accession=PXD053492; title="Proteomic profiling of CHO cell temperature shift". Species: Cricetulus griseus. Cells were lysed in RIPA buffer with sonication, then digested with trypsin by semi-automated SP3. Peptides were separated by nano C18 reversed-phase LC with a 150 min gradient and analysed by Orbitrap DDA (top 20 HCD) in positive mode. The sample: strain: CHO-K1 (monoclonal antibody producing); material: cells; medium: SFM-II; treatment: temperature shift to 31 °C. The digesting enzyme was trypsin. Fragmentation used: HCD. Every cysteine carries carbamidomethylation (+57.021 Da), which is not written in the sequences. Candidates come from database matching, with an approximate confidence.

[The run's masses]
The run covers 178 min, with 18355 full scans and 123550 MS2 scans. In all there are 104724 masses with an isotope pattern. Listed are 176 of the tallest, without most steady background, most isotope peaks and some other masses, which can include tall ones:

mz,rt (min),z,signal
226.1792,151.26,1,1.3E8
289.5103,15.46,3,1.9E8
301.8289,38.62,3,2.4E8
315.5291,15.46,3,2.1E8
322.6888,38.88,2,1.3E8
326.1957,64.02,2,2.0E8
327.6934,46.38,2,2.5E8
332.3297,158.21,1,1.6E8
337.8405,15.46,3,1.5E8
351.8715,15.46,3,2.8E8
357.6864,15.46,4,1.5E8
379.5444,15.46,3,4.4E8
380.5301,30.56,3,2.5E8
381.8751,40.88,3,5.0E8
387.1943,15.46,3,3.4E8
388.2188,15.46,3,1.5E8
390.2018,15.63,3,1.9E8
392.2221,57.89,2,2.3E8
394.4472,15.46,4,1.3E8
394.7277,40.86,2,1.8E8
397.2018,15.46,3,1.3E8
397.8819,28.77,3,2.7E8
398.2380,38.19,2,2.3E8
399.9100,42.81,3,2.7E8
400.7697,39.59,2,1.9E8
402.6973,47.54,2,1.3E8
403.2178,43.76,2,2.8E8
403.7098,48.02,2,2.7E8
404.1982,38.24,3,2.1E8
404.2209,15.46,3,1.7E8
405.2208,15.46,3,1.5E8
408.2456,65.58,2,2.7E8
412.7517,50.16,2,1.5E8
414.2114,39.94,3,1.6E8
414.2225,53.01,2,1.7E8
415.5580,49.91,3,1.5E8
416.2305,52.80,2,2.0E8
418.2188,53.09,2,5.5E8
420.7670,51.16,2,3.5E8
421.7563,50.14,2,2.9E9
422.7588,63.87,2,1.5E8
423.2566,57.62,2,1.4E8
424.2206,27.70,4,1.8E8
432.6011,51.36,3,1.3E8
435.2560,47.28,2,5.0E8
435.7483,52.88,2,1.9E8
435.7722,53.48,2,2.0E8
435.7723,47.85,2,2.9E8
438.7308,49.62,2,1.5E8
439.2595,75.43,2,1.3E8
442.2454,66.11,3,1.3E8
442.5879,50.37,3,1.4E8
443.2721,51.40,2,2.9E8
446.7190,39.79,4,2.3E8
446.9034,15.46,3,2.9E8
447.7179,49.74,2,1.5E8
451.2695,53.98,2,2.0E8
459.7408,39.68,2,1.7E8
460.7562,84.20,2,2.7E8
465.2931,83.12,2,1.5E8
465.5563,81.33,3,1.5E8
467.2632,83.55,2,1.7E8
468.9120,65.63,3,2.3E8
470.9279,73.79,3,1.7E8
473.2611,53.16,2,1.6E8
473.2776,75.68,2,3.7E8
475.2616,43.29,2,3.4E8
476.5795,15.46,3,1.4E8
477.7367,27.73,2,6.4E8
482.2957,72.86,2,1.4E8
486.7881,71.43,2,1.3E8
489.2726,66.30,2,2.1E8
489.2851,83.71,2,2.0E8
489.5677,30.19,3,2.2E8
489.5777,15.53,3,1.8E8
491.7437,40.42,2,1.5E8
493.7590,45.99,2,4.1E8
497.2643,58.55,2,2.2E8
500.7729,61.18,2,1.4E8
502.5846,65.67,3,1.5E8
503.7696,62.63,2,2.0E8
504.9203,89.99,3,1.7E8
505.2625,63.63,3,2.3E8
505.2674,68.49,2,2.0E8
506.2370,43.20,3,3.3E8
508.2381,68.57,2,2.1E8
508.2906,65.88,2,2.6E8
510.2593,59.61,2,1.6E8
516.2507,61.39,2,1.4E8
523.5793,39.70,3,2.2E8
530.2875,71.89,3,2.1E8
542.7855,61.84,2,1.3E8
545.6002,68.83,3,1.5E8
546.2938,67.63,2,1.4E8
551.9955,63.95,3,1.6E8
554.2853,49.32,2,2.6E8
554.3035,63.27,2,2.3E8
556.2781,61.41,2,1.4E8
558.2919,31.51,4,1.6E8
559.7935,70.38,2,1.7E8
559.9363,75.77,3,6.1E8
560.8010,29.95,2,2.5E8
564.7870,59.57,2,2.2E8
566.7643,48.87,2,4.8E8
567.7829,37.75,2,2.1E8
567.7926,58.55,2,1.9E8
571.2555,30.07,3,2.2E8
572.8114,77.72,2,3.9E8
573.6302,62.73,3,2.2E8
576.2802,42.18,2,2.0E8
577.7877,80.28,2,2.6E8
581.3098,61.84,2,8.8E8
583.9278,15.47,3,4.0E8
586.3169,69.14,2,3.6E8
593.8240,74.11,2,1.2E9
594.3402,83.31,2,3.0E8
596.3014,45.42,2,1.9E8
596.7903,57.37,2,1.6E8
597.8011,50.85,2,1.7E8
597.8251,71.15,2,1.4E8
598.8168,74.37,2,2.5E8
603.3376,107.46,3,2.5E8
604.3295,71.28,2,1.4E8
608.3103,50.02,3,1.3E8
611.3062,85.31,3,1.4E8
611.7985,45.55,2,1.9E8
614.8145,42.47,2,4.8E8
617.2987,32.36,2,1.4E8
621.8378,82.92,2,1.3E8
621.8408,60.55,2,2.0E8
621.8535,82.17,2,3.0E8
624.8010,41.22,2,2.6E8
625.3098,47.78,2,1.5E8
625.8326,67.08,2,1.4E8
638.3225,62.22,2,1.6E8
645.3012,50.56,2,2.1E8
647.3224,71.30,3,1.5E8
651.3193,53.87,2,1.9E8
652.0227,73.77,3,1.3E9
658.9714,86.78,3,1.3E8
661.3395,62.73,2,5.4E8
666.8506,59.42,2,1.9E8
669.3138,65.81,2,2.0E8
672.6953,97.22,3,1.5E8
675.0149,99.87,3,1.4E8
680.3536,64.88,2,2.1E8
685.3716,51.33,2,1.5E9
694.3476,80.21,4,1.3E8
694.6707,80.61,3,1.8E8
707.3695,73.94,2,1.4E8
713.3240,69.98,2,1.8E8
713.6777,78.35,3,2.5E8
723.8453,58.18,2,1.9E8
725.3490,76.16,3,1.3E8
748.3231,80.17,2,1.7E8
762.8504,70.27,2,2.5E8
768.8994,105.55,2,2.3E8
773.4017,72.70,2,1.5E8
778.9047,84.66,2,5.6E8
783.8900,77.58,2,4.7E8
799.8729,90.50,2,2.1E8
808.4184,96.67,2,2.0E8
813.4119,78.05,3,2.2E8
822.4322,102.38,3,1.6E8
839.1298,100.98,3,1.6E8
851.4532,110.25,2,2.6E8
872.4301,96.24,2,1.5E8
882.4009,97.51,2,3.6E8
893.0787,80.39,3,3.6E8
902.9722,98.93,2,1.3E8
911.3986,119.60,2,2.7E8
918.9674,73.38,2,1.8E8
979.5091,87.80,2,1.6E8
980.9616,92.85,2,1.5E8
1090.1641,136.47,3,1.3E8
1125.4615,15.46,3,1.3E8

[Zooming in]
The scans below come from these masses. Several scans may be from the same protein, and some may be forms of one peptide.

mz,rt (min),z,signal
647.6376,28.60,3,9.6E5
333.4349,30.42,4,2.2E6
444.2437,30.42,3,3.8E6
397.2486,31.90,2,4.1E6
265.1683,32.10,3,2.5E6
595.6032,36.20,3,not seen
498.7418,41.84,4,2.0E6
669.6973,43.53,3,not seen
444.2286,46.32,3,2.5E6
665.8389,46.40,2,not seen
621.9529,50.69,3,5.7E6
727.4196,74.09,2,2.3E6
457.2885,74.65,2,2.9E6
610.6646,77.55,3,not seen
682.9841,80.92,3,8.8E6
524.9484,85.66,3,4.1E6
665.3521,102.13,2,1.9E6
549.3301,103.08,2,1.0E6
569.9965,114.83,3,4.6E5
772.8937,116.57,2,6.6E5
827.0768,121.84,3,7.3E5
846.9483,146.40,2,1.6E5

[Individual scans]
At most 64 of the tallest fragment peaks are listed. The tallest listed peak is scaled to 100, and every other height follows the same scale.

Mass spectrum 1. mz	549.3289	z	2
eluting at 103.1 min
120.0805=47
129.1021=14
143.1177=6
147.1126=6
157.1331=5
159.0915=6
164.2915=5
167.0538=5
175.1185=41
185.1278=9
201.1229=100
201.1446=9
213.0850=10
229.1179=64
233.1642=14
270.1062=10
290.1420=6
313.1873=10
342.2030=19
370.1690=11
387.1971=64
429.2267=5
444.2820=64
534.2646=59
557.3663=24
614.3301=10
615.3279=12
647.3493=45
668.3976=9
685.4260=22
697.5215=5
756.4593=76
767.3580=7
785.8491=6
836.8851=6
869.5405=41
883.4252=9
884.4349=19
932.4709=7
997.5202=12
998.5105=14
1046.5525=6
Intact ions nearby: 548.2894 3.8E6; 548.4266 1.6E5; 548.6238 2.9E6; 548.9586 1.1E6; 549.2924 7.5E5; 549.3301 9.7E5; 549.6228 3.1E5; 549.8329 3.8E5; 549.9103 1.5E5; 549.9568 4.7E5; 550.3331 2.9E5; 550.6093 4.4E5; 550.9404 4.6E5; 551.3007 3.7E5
Hits: {"DLLAQLPSLK": "99%"}
What each peak is: y1-H2O 129.1021, y1 147.1126, int(LA-CO) 157.1331, int(LA) 185.1278, a2 201.1229, b2 229.1179, int(LAQ) 313.1873, b3 342.2030, y4 444.2820, y5 557.3663, y6-NH3 668.3976, y6 685.4260, y7 756.4593, y8 869.5405
Likely co-fragmented peptide: DKWLAPDGLIFPDR (3+), giving y1 175.1185, y3 387.1971, y4 534.2646, b5 614.3301, y5 647.3493, b8 883.4252

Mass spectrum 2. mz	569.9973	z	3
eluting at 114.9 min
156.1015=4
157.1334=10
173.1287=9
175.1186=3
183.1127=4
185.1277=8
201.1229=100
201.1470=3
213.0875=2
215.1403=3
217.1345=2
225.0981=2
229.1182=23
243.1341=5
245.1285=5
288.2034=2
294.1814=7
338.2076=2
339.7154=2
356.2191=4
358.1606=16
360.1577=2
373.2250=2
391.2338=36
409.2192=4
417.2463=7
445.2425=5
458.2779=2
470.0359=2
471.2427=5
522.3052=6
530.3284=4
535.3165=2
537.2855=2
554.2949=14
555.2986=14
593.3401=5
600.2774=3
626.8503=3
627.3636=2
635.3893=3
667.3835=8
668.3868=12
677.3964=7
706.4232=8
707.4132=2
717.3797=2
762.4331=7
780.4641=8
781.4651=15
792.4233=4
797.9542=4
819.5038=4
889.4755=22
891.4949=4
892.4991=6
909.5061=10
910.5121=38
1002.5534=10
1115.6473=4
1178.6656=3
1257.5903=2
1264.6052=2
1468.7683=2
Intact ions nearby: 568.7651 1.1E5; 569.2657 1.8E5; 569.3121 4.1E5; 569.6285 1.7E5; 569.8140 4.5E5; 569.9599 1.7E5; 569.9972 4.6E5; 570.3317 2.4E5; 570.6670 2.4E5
Hits: {"LALASHLLPDFLLER": "99%"}
What each peak is: a2 157.1334, y1 175.1186, b2 185.1277, int(LLE-H2O) 338.2076, int(LLE) 356.2191, int(PDF) 360.1577, int(LASH) 409.2192, y3 417.2463, y7++ 445.2425, y4 530.3284, b6 593.3401, y10++ 626.8503, y5 677.3964, b7 706.4232, y13++ 762.4331, y6 792.4233, y14++ 797.9542, b8 819.5038, y7 889.4755, y8 1002.5534, y9 1115.6473, b11 1178.6656
Likely co-fragmented peptide: DIELLYPFK (2+), giving b2 229.1182, y2 294.1814, b3 358.1606, y3 391.2338, b4 471.2427, y4 554.2949, y5 667.3835, y6 780.4641, y7 909.5061

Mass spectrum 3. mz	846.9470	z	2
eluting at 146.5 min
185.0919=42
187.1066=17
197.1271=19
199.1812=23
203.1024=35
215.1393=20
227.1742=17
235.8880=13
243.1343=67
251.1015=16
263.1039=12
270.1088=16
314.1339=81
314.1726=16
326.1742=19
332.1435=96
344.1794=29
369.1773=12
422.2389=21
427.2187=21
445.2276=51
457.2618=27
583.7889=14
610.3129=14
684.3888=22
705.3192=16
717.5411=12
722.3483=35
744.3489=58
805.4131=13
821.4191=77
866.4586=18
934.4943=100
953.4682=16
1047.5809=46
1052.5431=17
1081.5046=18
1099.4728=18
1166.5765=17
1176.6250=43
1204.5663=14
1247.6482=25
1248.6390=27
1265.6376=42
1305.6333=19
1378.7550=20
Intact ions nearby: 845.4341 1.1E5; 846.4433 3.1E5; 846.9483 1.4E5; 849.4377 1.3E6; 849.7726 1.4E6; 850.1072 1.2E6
Hits: none found

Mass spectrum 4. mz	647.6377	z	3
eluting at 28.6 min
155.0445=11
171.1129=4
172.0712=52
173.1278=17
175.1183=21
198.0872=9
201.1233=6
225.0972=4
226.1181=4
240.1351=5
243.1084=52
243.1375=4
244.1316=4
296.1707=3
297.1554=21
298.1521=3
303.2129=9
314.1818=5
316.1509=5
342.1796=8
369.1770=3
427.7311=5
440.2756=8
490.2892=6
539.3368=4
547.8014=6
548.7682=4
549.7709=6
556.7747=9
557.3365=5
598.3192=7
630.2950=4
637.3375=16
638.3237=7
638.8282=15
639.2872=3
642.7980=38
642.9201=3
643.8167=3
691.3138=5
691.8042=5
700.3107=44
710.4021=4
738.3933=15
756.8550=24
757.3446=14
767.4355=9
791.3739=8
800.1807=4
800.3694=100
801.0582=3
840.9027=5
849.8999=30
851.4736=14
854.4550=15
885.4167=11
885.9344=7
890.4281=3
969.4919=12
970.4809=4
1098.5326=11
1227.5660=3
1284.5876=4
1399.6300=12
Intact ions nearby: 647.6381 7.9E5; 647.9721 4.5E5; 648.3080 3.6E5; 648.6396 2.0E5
Hits: {"GNAVSIDGEEDSGGNVHKR": "99%"}
What each peak is: b2-NH3 155.0445, int(AV) 171.1129, b2 172.0712, int(SI-CO) 173.1278, y1 175.1183, int(SI) 201.1233, b3-H2O 225.0972, b3 243.1084, y2 303.2129, a4 314.1818, int(SID) 316.1509, b4 342.1796, y8++ 427.7311, y3 440.2756, y4 539.3368, y10++ 549.7709, y12++ 642.7980, y13-H2O++ 691.3138, y13-NH3++ 691.8042, y13++ 700.3107, y6 710.4021, y14++ 756.8550, y15-H2O++ 791.3739, y15++ 800.3694, y16-H2O++ 840.9027, y16++ 849.8999, y8 854.4550, y17++ 885.4167, y9 969.4919, y10 1098.5326, y11 1227.5660, y12 1284.5876, y13 1399.6300

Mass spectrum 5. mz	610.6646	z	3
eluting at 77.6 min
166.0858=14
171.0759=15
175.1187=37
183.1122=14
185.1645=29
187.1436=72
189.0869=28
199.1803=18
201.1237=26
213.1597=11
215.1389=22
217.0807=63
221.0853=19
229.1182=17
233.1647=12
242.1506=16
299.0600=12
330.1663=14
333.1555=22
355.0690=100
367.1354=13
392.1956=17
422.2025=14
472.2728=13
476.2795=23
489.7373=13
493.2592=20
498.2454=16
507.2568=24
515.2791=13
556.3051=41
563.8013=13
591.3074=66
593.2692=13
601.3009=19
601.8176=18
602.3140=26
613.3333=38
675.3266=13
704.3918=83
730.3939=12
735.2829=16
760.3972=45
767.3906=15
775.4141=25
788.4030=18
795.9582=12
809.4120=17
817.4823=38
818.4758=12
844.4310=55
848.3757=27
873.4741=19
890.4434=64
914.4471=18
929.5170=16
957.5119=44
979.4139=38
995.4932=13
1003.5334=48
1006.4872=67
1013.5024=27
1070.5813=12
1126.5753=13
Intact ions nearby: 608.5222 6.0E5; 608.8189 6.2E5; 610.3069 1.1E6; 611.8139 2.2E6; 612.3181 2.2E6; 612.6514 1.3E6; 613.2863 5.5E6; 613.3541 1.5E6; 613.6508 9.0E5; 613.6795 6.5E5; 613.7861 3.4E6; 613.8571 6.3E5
Hits: {"EKIHEYNVLLDTLSR": "99%"}
What each peak is: y1 175.1187, int(LDT) 330.1663, y4 476.2795, b8-H2O++ 498.2454, b8++ 507.2568, b9++ 563.8013, y5 591.3074, y6 704.3918, y12++ 730.3939, y7 817.4823, b7 914.4471, b8-H2O 995.4932, b8 1013.5024, b9 1126.5753

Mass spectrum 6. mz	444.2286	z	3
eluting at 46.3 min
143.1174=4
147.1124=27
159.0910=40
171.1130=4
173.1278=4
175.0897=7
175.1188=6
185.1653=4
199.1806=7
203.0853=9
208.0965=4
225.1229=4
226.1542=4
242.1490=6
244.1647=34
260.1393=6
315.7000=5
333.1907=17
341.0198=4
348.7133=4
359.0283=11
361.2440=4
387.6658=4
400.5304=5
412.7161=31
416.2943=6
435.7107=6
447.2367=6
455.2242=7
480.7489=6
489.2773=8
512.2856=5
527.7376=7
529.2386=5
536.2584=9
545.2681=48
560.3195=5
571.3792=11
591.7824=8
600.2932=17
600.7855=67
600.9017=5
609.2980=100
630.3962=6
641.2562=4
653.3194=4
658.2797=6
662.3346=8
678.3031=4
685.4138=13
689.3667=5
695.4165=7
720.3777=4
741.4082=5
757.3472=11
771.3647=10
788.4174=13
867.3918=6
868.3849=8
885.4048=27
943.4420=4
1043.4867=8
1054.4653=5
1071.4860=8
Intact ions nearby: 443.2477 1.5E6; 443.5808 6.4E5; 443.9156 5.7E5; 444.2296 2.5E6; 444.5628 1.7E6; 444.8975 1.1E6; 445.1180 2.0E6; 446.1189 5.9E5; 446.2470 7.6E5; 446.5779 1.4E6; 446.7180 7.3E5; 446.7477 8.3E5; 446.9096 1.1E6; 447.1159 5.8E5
Hits: {"IQERDELNWK": "99%"}
What each peak is: y1 147.1124, imm W 159.0910, b2-NH3 225.1229, b2 242.1490, y2 333.1907, y3 447.2367, y7++ 480.7489, int(QERD) 529.2386, y8-H2O++ 536.2584, y8++ 545.2681, y4 560.3195, y9-H2O++ 600.2932, y9-NH3++ 600.7855, y9++ 609.2980, y5 689.3667, b6 771.3647

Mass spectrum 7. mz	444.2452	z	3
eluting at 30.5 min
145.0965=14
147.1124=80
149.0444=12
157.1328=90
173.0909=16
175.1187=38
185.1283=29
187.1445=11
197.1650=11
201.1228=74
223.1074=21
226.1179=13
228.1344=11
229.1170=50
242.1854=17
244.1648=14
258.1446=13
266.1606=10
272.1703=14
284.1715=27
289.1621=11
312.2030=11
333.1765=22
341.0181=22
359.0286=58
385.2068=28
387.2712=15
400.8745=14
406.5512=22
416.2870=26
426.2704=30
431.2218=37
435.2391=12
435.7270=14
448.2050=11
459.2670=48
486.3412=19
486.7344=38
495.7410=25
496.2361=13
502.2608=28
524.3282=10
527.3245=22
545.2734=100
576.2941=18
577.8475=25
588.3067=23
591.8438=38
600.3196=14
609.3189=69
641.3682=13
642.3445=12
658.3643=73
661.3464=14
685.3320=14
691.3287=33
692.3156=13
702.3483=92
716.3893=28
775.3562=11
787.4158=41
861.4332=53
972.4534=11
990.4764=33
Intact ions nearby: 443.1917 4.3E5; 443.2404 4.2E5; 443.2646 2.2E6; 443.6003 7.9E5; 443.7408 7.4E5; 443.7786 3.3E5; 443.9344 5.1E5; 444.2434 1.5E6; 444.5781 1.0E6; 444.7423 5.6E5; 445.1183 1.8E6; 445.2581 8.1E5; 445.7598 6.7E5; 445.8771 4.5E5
Hits: {"LKVEGLDKDGEK": "99%"}
What each peak is: y1 147.1124, b2 242.1854, y2-H2O 258.1446, y3 333.1765, y11+++ 406.5512, y8++ 431.2218, y4 448.2050, y9-H2O++ 486.7344, y9++ 495.7410, b5 527.3245, y10++ 545.2734, y5 576.2941, y11-H2O++ 600.3196, y11++ 609.3189, y6 691.3287, y8 861.4332, y9-H2O 972.4534, y9 990.4764

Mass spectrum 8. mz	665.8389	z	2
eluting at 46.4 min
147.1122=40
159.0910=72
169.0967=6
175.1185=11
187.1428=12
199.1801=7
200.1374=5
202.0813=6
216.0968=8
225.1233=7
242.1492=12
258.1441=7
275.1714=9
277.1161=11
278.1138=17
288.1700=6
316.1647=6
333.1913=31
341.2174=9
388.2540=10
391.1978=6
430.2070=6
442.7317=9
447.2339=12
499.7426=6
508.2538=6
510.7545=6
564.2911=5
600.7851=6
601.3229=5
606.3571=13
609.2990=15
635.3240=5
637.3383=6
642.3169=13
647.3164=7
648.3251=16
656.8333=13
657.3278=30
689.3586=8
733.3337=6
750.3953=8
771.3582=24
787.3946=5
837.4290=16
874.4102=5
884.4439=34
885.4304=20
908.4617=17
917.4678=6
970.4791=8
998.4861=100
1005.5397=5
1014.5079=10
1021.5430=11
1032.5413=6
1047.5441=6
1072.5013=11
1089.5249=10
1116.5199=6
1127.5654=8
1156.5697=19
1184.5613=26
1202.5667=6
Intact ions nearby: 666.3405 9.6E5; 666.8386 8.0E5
The same neutral mass as scan 6, in a different charge state and at about the same time. Shared peaks include scan 6's b2, b6, y1, y2, y3, y5 and y9++.
Hits: {"IQERDELNWK": "99%"}
What each peak is: y1 147.1122, imm W 159.0910, b2-NH3 225.1233, b2 242.1492, y2-NH3 316.1647, y2 333.1913, y3-NH3 430.2070, y3 447.2339, b8++ 499.7426, y9-NH3++ 600.7851, y9++ 609.2990, b5 642.3169, prec-H2O++ 656.8333, prec-NH3++ 657.3278, y5 689.3586, b6 771.3582, b7 884.4439, b8 998.4861, y8-NH3 1072.5013, y8 1089.5249, a9 1156.5697, b9 1184.5613

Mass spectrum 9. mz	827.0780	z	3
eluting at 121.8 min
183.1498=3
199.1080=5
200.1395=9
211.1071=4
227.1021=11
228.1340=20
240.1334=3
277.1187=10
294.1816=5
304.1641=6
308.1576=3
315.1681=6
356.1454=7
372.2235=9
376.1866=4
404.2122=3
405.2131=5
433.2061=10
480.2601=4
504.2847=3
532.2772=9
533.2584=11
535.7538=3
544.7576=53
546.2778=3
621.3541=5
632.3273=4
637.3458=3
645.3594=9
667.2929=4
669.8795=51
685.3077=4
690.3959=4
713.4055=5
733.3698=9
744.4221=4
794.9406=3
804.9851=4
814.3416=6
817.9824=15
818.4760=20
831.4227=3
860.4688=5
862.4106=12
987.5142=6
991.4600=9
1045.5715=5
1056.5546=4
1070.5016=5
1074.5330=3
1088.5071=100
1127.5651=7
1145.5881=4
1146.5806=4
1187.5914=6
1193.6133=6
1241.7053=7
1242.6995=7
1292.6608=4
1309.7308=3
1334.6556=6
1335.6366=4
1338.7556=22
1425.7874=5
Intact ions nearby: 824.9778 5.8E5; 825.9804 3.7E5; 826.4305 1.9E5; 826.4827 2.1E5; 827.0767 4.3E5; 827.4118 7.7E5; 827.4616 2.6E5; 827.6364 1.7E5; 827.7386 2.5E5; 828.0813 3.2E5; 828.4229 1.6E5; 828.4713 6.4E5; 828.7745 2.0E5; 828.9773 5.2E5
Hits: {"GVFEVIVDQSAFVPEETVEEQK": "99%"}
What each peak is: int(PE-CO) 199.1080, int(PE) 227.1021, int(FE) 277.1187, b3 304.1641, y5-NH3++ 308.1576, int(PEE) 356.1454, int(VFE) 376.1866, y3 404.2122, a4 405.2131, b4 433.2061, a5 504.2847, b5 532.2772, y4 533.2584, y9-H2O++ 535.7538, y9++ 544.7576, y5 632.3273, b6 645.3594, int(PEETVE) 685.3077, y6 733.3698, b7 744.4221, y7 862.4106, b9 987.5142, y8 991.4600, b10-H2O 1056.5546, y9-H2O 1070.5016, b10 1074.5330, y9 1088.5071, b11-H2O 1127.5651, b11 1145.5881, y10 1187.5914, b12 1292.6608, y11 1334.6556

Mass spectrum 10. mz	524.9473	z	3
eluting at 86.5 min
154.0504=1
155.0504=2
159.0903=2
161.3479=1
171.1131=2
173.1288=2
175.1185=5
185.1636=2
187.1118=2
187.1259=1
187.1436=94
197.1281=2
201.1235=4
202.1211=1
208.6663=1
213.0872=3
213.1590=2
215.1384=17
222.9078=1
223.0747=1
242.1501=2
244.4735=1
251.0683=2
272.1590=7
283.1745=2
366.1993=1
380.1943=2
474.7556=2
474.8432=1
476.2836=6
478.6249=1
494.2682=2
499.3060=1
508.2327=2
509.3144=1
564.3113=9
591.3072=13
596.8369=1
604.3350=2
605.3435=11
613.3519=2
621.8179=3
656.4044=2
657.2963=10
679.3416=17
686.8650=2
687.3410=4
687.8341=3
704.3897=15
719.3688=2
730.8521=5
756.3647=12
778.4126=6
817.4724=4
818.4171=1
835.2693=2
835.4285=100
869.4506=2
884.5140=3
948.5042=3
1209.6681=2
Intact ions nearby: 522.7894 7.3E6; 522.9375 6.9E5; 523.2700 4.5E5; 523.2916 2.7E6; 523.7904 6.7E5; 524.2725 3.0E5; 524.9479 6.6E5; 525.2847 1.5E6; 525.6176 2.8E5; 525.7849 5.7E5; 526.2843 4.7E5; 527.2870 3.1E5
Against scan 5, the neutral mass is about 257.15 Da lighter. The peaks in common include scan 5's y1, y4, y5, y6 and y7. Moved by the same mass: that scan's b7 to 657.2963 (b5 here), b8 to 756.3647 (b6 here).
Hits: {"IHEYNVLLDTLSR": "99%"}
What each peak is: y1 175.1185, b3 380.1943, y4 476.2836, y5 591.3072, b5 657.2963, y6 704.3897, b6 756.3647, y7 817.4724, b7 869.4506

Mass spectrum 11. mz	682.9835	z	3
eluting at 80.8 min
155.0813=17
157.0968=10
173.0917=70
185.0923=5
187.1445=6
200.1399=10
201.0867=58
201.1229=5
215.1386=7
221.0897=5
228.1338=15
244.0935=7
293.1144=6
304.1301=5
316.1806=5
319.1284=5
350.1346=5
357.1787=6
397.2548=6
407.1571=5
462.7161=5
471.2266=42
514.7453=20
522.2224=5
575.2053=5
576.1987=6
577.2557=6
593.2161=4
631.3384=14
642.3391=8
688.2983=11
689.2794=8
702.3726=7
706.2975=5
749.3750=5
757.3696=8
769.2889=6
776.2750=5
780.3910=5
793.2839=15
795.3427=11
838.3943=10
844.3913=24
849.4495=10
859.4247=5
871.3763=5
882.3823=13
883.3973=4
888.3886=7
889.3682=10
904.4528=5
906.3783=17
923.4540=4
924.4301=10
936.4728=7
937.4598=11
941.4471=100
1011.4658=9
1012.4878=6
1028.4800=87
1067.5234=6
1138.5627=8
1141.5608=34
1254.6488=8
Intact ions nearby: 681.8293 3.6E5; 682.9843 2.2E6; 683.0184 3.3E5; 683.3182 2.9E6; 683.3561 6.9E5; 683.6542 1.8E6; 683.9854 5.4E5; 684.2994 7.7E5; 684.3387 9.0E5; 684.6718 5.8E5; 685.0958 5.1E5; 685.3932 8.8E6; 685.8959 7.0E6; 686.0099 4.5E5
Hits: {"AEEGYENLLSPSDMNHLK": "99%"}
What each peak is: int(SP-CO) 157.0968, a2 173.0917, int(SP) 185.0923, int(NL-CO) 200.1399, b2 201.0867, int(LS) 201.1229, int(GY) 221.0897, int(NL) 228.1338, int(EN) 244.0935, int(YE) 293.1144, int(EGY) 350.1346, int(ENL) 357.1787, y3 397.2548, int(YEN) 407.1571, y8-NH3++ 462.7161, y8++ 471.2266, y9++ 514.7453, y5 642.3391, y13++ 749.3750, y6 757.3696, b7-NH3 776.2750, y7 844.3913, y15++ 859.4247, b8-NH3 889.3682, b8 906.3783, y8-H2O 923.4540, y8-NH3 924.4301, y8 941.4471, y9-NH3 1011.4658, y9 1028.4800, y10 1141.5608, y11 1254.6488

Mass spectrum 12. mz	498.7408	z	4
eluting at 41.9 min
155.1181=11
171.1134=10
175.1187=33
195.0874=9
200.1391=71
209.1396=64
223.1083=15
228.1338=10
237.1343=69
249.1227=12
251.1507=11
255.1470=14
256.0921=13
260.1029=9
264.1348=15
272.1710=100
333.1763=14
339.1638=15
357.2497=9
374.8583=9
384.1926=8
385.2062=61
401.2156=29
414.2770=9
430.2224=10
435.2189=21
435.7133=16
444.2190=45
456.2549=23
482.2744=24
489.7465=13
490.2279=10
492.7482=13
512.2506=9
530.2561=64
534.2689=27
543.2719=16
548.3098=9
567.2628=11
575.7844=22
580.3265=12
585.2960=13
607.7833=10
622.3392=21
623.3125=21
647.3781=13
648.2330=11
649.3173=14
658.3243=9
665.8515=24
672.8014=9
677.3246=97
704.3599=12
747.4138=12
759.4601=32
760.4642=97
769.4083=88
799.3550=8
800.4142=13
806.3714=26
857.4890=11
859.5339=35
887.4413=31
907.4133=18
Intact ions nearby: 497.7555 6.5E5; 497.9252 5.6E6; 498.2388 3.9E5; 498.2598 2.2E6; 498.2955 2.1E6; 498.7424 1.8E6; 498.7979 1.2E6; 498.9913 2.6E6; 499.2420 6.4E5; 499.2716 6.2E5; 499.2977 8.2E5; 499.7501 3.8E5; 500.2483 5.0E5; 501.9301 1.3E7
Hits: {"KVSHQGYSPTTEFEEPR": "99%"}
What each peak is: y1 175.1187, y2-NH3 255.1470, y2 272.1710, y5++ 339.1638, y3-NH3 384.1926, y3 401.2156, b8-H2O++ 435.2189, b8-NH3++ 435.7133, b8++ 444.2190, b9++ 492.7482, y4-H2O 512.2506, y4 530.2561, b10-H2O++ 534.2689, b10++ 543.2719, b5 580.3265, b12-H2O++ 649.3173, b12++ 658.3243, y5 677.3246, b7 800.4142, y6 806.3714, b8 887.4413, y7 907.4133

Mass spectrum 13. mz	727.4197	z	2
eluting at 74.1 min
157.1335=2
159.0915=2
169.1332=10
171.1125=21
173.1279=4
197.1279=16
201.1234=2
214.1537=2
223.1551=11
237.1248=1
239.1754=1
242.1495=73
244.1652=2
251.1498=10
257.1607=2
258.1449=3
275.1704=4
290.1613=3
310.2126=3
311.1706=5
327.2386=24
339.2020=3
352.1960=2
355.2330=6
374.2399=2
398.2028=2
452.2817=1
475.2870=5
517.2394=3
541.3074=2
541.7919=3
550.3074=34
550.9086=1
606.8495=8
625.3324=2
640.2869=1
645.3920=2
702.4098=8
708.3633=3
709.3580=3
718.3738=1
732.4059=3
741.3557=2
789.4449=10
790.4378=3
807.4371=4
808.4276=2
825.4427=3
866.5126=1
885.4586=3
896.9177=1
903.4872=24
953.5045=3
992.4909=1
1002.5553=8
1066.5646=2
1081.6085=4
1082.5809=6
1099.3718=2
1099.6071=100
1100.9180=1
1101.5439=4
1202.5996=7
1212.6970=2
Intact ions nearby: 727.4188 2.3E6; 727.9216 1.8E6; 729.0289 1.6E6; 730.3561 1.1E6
Hits: {"LGALPVNSGGLTVQK": "99%"}
What each peak is: int(PV-CO) 169.1332, b2 171.1125, int(TV-CO) 173.1279, int(PV) 197.1279, int(TV) 201.1234, a3 214.1537, b3 242.1495, y2-H2O 257.1607, y2-NH3 258.1449, y2 275.1704, int(LPV) 310.2126, int(PVN) 311.1706, a4 327.2386, int(GALP) 339.2020, b4 355.2330, y3 374.2399, int(PVNS) 398.2028, b5 452.2817, y4 475.2870, y11-H2O++ 541.3074, y11-NH3++ 541.7919, y11++ 550.3074, y12++ 606.8495, y6 645.3920, y7 702.4098, y8 789.4449, y9 903.4872, y10 1002.5553, y11-NH3 1082.5809, y11 1099.6071, y12 1212.6970

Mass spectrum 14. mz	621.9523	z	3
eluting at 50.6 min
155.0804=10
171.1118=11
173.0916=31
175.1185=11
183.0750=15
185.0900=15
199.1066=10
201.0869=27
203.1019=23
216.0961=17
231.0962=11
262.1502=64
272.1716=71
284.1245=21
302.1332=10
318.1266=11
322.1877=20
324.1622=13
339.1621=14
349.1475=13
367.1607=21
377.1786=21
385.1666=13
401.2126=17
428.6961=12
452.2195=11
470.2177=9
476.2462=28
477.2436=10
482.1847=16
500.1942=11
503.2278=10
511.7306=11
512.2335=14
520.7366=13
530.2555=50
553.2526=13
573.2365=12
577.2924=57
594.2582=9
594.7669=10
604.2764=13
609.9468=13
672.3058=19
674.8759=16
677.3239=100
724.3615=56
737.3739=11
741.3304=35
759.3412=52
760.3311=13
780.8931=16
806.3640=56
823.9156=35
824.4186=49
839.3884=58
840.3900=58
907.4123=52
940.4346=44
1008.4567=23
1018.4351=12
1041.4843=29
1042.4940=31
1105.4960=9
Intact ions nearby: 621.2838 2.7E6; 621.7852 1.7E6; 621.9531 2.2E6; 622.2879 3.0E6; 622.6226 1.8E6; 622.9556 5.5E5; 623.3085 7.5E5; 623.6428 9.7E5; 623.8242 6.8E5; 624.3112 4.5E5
Against scan 12, this peptide measures about 128.10 Da lighter. Recurring here: that scan's y1, y2, y3, y4, y5, y5++, y6 and y7. Moved by the same mass, divided by the ion's charge: scan 12's b5 to 452.2195 (b4 here), b7 to 672.3058 (b6 here), b8 to 759.3412 (b7 here), b9++ to 428.6961 (b8++ here).
Hits: {"VSHQGYSPTTEFEEPR": "99%"}
What each peak is: int(PT-CO) 171.1118, y1 175.1185, int(SP) 185.0900, int(PT) 199.1066, int(TT) 203.1019, int(TE) 231.0962, y2 272.1716, b3 324.1622, y5++ 339.1621, int(QGY) 349.1475, y3 401.2126, b8++ 428.6961, b4 452.2195, b9-H2O++ 470.2177, y4-H2O 512.2335, b10-H2O++ 520.7366, y4 530.2555, y9++ 553.2526, b11++ 594.2582, b6 672.3058, y5 677.3239, b7-H2O 741.3304, b7 759.3412, y6 806.3640, y14++ 839.3884, y7 907.4123, b9-NH3 940.4346, y8 1008.4567, b10-NH3 1041.4843, b10-NH3 iso1 1042.4940, y9 1105.4960
Likely co-fragmented peptide: EATTDFTVDSR (2+), giving b2 201.0869, y2 262.1502, b3 302.1332, y3 377.1786, y4 476.2462, y5 577.2924, y6 724.3615

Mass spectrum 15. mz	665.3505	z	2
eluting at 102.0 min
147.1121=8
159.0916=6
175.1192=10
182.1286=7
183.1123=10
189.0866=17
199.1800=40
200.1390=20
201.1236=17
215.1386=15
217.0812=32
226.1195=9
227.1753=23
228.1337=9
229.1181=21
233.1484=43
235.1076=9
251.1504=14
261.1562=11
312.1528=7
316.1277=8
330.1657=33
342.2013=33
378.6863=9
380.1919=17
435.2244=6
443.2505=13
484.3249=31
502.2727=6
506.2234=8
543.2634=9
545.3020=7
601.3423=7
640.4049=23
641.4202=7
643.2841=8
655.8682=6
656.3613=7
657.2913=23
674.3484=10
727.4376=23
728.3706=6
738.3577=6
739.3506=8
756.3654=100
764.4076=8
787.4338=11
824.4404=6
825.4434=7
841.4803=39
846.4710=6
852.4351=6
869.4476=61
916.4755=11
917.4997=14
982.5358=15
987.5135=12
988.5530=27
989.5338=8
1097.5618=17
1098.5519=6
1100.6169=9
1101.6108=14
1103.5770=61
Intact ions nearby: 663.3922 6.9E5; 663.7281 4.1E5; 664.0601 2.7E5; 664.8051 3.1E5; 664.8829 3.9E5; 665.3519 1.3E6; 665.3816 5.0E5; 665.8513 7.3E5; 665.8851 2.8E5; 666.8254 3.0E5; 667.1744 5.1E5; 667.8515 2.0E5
Against scan 10, the neutral mass is about 243.13 Da lighter. The peaks in common include that scan's b3, b5, b6 and b7. Moved by the same mass: that scan's y4 to 233.1484 (y2 here).
Hits: {"IHEYNVLLDTL": "99%"}
What each peak is: y2-H2O 215.1386, y2 233.1484, b2 251.1504, y3-H2O 330.1657, int(LLD) 342.2013, b6++ 378.6863, b3 380.1919, b7++ 435.2244, y4-H2O 443.2505, int(EYNV) 506.2234, b5 657.2913, a6 728.3706, b6-H2O 738.3577, b6 756.3654, b7-NH3 852.4351, b7 869.4476, b8 982.5358, b9 1097.5618

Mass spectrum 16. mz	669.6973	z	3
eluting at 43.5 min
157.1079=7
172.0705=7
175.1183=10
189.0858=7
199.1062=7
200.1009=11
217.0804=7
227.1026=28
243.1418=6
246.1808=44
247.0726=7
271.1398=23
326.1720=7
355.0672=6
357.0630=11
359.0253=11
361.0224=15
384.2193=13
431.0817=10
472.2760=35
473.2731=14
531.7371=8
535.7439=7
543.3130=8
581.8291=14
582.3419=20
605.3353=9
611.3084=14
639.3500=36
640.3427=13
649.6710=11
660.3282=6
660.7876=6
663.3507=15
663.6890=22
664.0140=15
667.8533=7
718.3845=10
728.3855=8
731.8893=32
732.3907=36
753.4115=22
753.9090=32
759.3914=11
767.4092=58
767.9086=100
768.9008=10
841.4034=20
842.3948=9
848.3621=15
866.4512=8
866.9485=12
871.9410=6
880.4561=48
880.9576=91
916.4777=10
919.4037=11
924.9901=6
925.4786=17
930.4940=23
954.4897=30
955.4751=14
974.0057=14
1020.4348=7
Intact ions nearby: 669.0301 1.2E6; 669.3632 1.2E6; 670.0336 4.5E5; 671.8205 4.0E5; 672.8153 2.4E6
Hits: no confident match

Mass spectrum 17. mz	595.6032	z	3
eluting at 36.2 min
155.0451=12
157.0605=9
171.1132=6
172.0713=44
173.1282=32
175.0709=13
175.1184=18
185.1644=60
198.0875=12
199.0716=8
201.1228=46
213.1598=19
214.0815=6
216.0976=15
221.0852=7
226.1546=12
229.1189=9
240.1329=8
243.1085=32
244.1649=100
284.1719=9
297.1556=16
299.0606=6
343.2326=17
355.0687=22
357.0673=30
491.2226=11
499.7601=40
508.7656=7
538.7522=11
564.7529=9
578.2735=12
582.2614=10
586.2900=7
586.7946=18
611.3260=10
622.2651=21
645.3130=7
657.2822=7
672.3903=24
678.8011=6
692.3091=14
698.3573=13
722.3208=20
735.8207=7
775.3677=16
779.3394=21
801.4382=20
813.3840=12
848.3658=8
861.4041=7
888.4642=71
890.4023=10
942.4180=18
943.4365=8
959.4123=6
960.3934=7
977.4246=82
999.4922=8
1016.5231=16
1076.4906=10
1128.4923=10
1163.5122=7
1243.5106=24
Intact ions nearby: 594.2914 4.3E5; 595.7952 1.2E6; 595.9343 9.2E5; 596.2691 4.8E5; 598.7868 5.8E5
Compared with scan 4, the neutral mass is about 156.10 Da lighter. Recurring here: scan 4's b2 and b3. Moved by the same mass: that scan's y3 to 284.1719 (y2 here), y8 to 698.3573 (y7 here), y9 to 813.3840 (y8 here), y10 to 942.4180 (y9 here), y12 to 1128.4923 (y11 here).
Hits: {"GNAVSIDGEEDSGGNVHK": "99%"}
What each peak is: b2-NH3 155.0451, b2 172.0713, b3 243.1085, y2 284.1719, y11++ 564.7529, y6 611.3260, y12++ 622.2651, y13++ 678.8011, y7 698.3573, y14++ 722.3208, y8 813.3840, y9 942.4180, y11 1128.4923, y12 1243.5106
Likely co-fragmented peptide: SSQSESEIVPK (2+), giving b2 175.0709, y2 244.1649, y3 343.2326, y6 672.3903, y7 801.4382, b8 848.3658, y8 888.4642, y9 1016.5231

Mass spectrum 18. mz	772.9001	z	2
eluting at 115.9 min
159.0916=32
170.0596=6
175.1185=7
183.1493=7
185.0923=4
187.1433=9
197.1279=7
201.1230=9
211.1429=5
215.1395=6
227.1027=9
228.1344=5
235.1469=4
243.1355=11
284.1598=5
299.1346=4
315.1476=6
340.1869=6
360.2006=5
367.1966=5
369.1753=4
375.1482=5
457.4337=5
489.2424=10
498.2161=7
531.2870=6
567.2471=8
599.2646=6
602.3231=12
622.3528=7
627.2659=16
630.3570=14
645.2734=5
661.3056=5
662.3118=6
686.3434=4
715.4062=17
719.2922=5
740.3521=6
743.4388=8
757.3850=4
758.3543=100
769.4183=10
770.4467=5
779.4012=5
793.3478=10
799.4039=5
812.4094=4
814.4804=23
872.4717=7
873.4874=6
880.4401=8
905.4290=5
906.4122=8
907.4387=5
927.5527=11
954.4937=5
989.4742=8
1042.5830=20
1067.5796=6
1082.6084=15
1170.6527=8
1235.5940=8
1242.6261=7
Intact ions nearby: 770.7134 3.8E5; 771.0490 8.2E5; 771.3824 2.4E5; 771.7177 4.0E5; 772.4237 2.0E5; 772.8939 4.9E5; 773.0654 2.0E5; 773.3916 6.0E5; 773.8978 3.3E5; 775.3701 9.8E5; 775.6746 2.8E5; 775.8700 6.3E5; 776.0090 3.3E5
Hits: {"MGWQDIVLLEQGR": "90%"}
What each peak is: imm W 159.0916, y1 175.1185, y3 360.2006, b3 375.1482, y4 489.2424, y5 602.3231, y6 715.4062, y7 814.4804, y8 927.5527, y9 1042.5830, y10 1170.6527

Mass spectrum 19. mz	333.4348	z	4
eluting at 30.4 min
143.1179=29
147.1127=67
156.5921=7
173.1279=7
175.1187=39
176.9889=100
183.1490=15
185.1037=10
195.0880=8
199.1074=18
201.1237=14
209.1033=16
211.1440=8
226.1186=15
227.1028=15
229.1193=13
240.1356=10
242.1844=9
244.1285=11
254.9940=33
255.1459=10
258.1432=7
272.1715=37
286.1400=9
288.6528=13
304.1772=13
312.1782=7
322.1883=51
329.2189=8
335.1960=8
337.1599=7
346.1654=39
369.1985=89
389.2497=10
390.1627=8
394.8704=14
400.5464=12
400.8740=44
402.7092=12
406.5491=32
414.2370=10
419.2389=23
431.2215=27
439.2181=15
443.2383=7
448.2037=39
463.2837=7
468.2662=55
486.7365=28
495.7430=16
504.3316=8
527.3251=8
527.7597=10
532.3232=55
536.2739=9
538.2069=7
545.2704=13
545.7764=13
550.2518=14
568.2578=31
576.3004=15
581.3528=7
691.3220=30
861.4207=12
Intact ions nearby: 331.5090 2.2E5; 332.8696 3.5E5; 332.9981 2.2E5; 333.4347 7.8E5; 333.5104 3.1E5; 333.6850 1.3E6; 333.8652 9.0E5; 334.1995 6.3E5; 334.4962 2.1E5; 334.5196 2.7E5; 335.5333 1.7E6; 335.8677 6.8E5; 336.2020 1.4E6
The same neutral mass as scan 7, at another charge and at about the same time. Recurring here: scan 7's y4, y5, y6, y8, y8++, y9++, y10++ and y11+++.
Hits: {"LKVEGLDKDGEK": "99%"}
What each peak is: y1 147.1127, b2 242.1844, y2-H2O 258.1432, int(VEG) 286.1400, y5++ 288.6528, y6-H2O++ 337.1599, y6++ 346.1654, y7++ 402.7092, y11+++ 406.5491, int(KVEG) 414.2370, y8++ 431.2215, y4 448.2037, y9-H2O++ 486.7365, y9++ 495.7430, b5 527.3251, y10-H2O++ 536.2739, y10++ 545.2704, y10++ iso1 545.7764, y5 576.3004, y6 691.3220, y8 861.4207
Likely co-fragmented peptide: HALPLVGHR (3+), giving y1 175.1187, b2 209.1033, y2 312.1782, b3 322.1883, y3 369.1985, b4 419.2389, y4 468.2662, b5 532.3232, y5 581.3528

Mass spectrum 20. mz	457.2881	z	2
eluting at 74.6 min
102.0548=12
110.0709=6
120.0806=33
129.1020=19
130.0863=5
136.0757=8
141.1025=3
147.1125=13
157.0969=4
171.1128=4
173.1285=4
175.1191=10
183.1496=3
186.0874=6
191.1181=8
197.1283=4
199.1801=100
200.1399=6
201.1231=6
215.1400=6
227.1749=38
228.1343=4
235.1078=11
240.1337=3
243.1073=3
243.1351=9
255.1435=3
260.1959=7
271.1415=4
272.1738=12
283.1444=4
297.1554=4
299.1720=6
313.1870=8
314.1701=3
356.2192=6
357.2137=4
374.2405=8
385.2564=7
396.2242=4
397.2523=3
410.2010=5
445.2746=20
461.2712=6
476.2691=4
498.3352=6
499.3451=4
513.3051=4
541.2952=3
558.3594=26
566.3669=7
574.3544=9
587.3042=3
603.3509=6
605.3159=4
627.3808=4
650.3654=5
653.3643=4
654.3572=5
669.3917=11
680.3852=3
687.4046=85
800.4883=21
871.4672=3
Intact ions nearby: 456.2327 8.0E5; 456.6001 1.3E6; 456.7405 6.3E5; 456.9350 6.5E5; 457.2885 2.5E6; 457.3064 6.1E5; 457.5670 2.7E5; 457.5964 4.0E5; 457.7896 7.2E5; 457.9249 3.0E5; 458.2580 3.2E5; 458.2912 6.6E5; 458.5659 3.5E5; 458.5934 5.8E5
Hits: {"LLEIANLK": "99%"}
What each peak is: imm E 102.0548, y1-H2O 129.1020, y1-NH3 130.0863, y1 147.1125, int(AN) 186.0874, a2 199.1801, int(NL-CO) 200.1399, int(LE-CO) 215.1400, b2 227.1749, int(NL) 228.1343, int(LE) 243.1351, y2 260.1959, int(IAN) 299.1720, int(EIA) 314.1701, b3 356.2192, y3-NH3 357.2137, y3 374.2405, y4 445.2746, y5 558.3594, y6-H2O 669.3917, y6 687.4046, y7 800.4883

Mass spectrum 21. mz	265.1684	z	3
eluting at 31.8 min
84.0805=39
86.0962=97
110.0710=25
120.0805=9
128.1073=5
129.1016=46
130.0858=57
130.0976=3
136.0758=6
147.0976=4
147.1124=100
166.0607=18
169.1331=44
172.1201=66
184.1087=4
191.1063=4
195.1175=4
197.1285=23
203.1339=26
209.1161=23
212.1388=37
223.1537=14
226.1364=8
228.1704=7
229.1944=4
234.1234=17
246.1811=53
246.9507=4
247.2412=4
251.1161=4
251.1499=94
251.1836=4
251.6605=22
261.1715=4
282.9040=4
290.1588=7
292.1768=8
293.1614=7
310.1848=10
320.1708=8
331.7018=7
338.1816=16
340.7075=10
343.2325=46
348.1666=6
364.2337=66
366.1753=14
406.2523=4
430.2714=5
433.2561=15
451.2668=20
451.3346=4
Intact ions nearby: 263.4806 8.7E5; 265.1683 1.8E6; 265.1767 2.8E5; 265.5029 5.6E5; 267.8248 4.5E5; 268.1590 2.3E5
Hits: {"LHLSPVK": "99%"}
What each peak is: imm K-NH3 84.0805, imm L/I 86.0962, imm H 110.0710, y1-H2O 129.1016, y1-NH3 130.0858, y1 147.1124, int(PV-CO) 169.1331, y3++ 172.1201, int(PV) 197.1285, a2 223.1537, b4++ 226.1364, y2-H2O 228.1704, y2 246.1811, b2 251.1499, int(HLS-H2O) 320.1708, y6-H2O++ 331.7018, int(HLS) 338.1816, y6++ 340.7075, y3 343.2325, b3 364.2337, b4-H2O 433.2561, b4 451.2668

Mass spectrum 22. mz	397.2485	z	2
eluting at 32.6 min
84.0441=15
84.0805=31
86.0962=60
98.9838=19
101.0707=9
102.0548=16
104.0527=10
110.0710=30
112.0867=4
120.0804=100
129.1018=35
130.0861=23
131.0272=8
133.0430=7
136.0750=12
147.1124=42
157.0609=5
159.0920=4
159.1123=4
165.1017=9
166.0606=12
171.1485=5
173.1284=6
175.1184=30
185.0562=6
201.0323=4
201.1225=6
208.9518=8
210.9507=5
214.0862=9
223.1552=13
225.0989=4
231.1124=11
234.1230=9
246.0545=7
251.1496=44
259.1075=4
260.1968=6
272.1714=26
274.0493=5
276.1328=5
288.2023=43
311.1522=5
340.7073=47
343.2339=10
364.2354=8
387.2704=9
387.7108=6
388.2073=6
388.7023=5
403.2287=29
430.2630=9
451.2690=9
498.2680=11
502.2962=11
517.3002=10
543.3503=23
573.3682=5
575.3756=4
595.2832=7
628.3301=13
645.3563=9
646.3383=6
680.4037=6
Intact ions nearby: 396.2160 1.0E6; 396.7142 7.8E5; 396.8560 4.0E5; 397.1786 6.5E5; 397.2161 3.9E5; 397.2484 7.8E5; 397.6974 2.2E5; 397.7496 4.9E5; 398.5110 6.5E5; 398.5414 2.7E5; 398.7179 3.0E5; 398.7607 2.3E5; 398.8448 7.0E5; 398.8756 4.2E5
Same neutral mass as scan 21, at another charge. Recurring here: that scan's b2, b3, b4, y1, y3 and y6++.
Hits: {"LHLSPVK": "99%"}
What each peak is: imm K-NH3 84.0805, imm L/I 86.0962, imm H 110.0710, y1-H2O 129.1018, y1-NH3 130.0861, y1 147.1124, a2 223.1552, b2 251.1496, y6++ 340.7073, y3 343.2339, b3 364.2354, y4 430.2630, b4 451.2690, y5 543.3503, y6 680.4037

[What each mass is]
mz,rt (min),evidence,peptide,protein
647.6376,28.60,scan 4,GNAVSIDGEEDSGGNVHKR,Rrp1b
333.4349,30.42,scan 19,LKVEGLDKDGEK,Lrpap1
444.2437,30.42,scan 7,LKVEGLDKDGEK,Lrpap1
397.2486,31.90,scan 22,LHLSPVK,Lrpap1
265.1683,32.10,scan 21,LHLSPVK,Lrpap1
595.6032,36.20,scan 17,GNAVSIDGEEDSGGNVHK,Rrp1b
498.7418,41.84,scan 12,KVSHQGYSPTTEFEEPR,Lrpap1
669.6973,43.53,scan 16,unknown,-
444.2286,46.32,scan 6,IQERDELNWK,Lrpap1
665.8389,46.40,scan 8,IQERDELNWK,Lrpap1
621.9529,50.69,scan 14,VSHQGYSPTTEFEEPR,Lrpap1
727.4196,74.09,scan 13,LGALPVNSGGLTVQK,Rrp1b
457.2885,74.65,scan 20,LLEIANLK,Rrp1b
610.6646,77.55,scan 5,EKIHEYNVLLDTLSR,Lrpap1
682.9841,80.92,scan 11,AEEGYENLLSPSDMNHLK,Lrpap1
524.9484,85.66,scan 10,IHEYNVLLDTLSR,Lrpap1
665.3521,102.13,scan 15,IHEYNVLLDTL,Lrpap1
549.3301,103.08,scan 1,DLLAQLPSLK,Tpbg
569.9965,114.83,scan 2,LALASHLLPDFLLER,Ifrd2
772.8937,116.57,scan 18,MGWQDIVLLEQGR,Pdpr
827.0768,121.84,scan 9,GVFEVIVDQSAFVPEETVEEQK,Rrp1b
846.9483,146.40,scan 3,unknown,-

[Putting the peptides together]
- Scans 4, 9, 13, 17 and 20: 5 peptides of Ribosomal RNA processing protein 1 homolog B isoform X2 (Rrp1b, A0A8C2LUX2). These scans cover residues 215-236, 305-312, 378-396 and 525-539 of its 745 residues.
- Scans 5, 6, 7, 8, 10, 11, 12, 14, 15, 19, 21 and 22: 9 peptides of Alpha-2-macroglobulin receptor-associated protein (Lrpap1, A0A8C2MNG9). These scans cover residues 72-78, 88-97, 99-110, 184-216 and 243-259 of its 360 residues.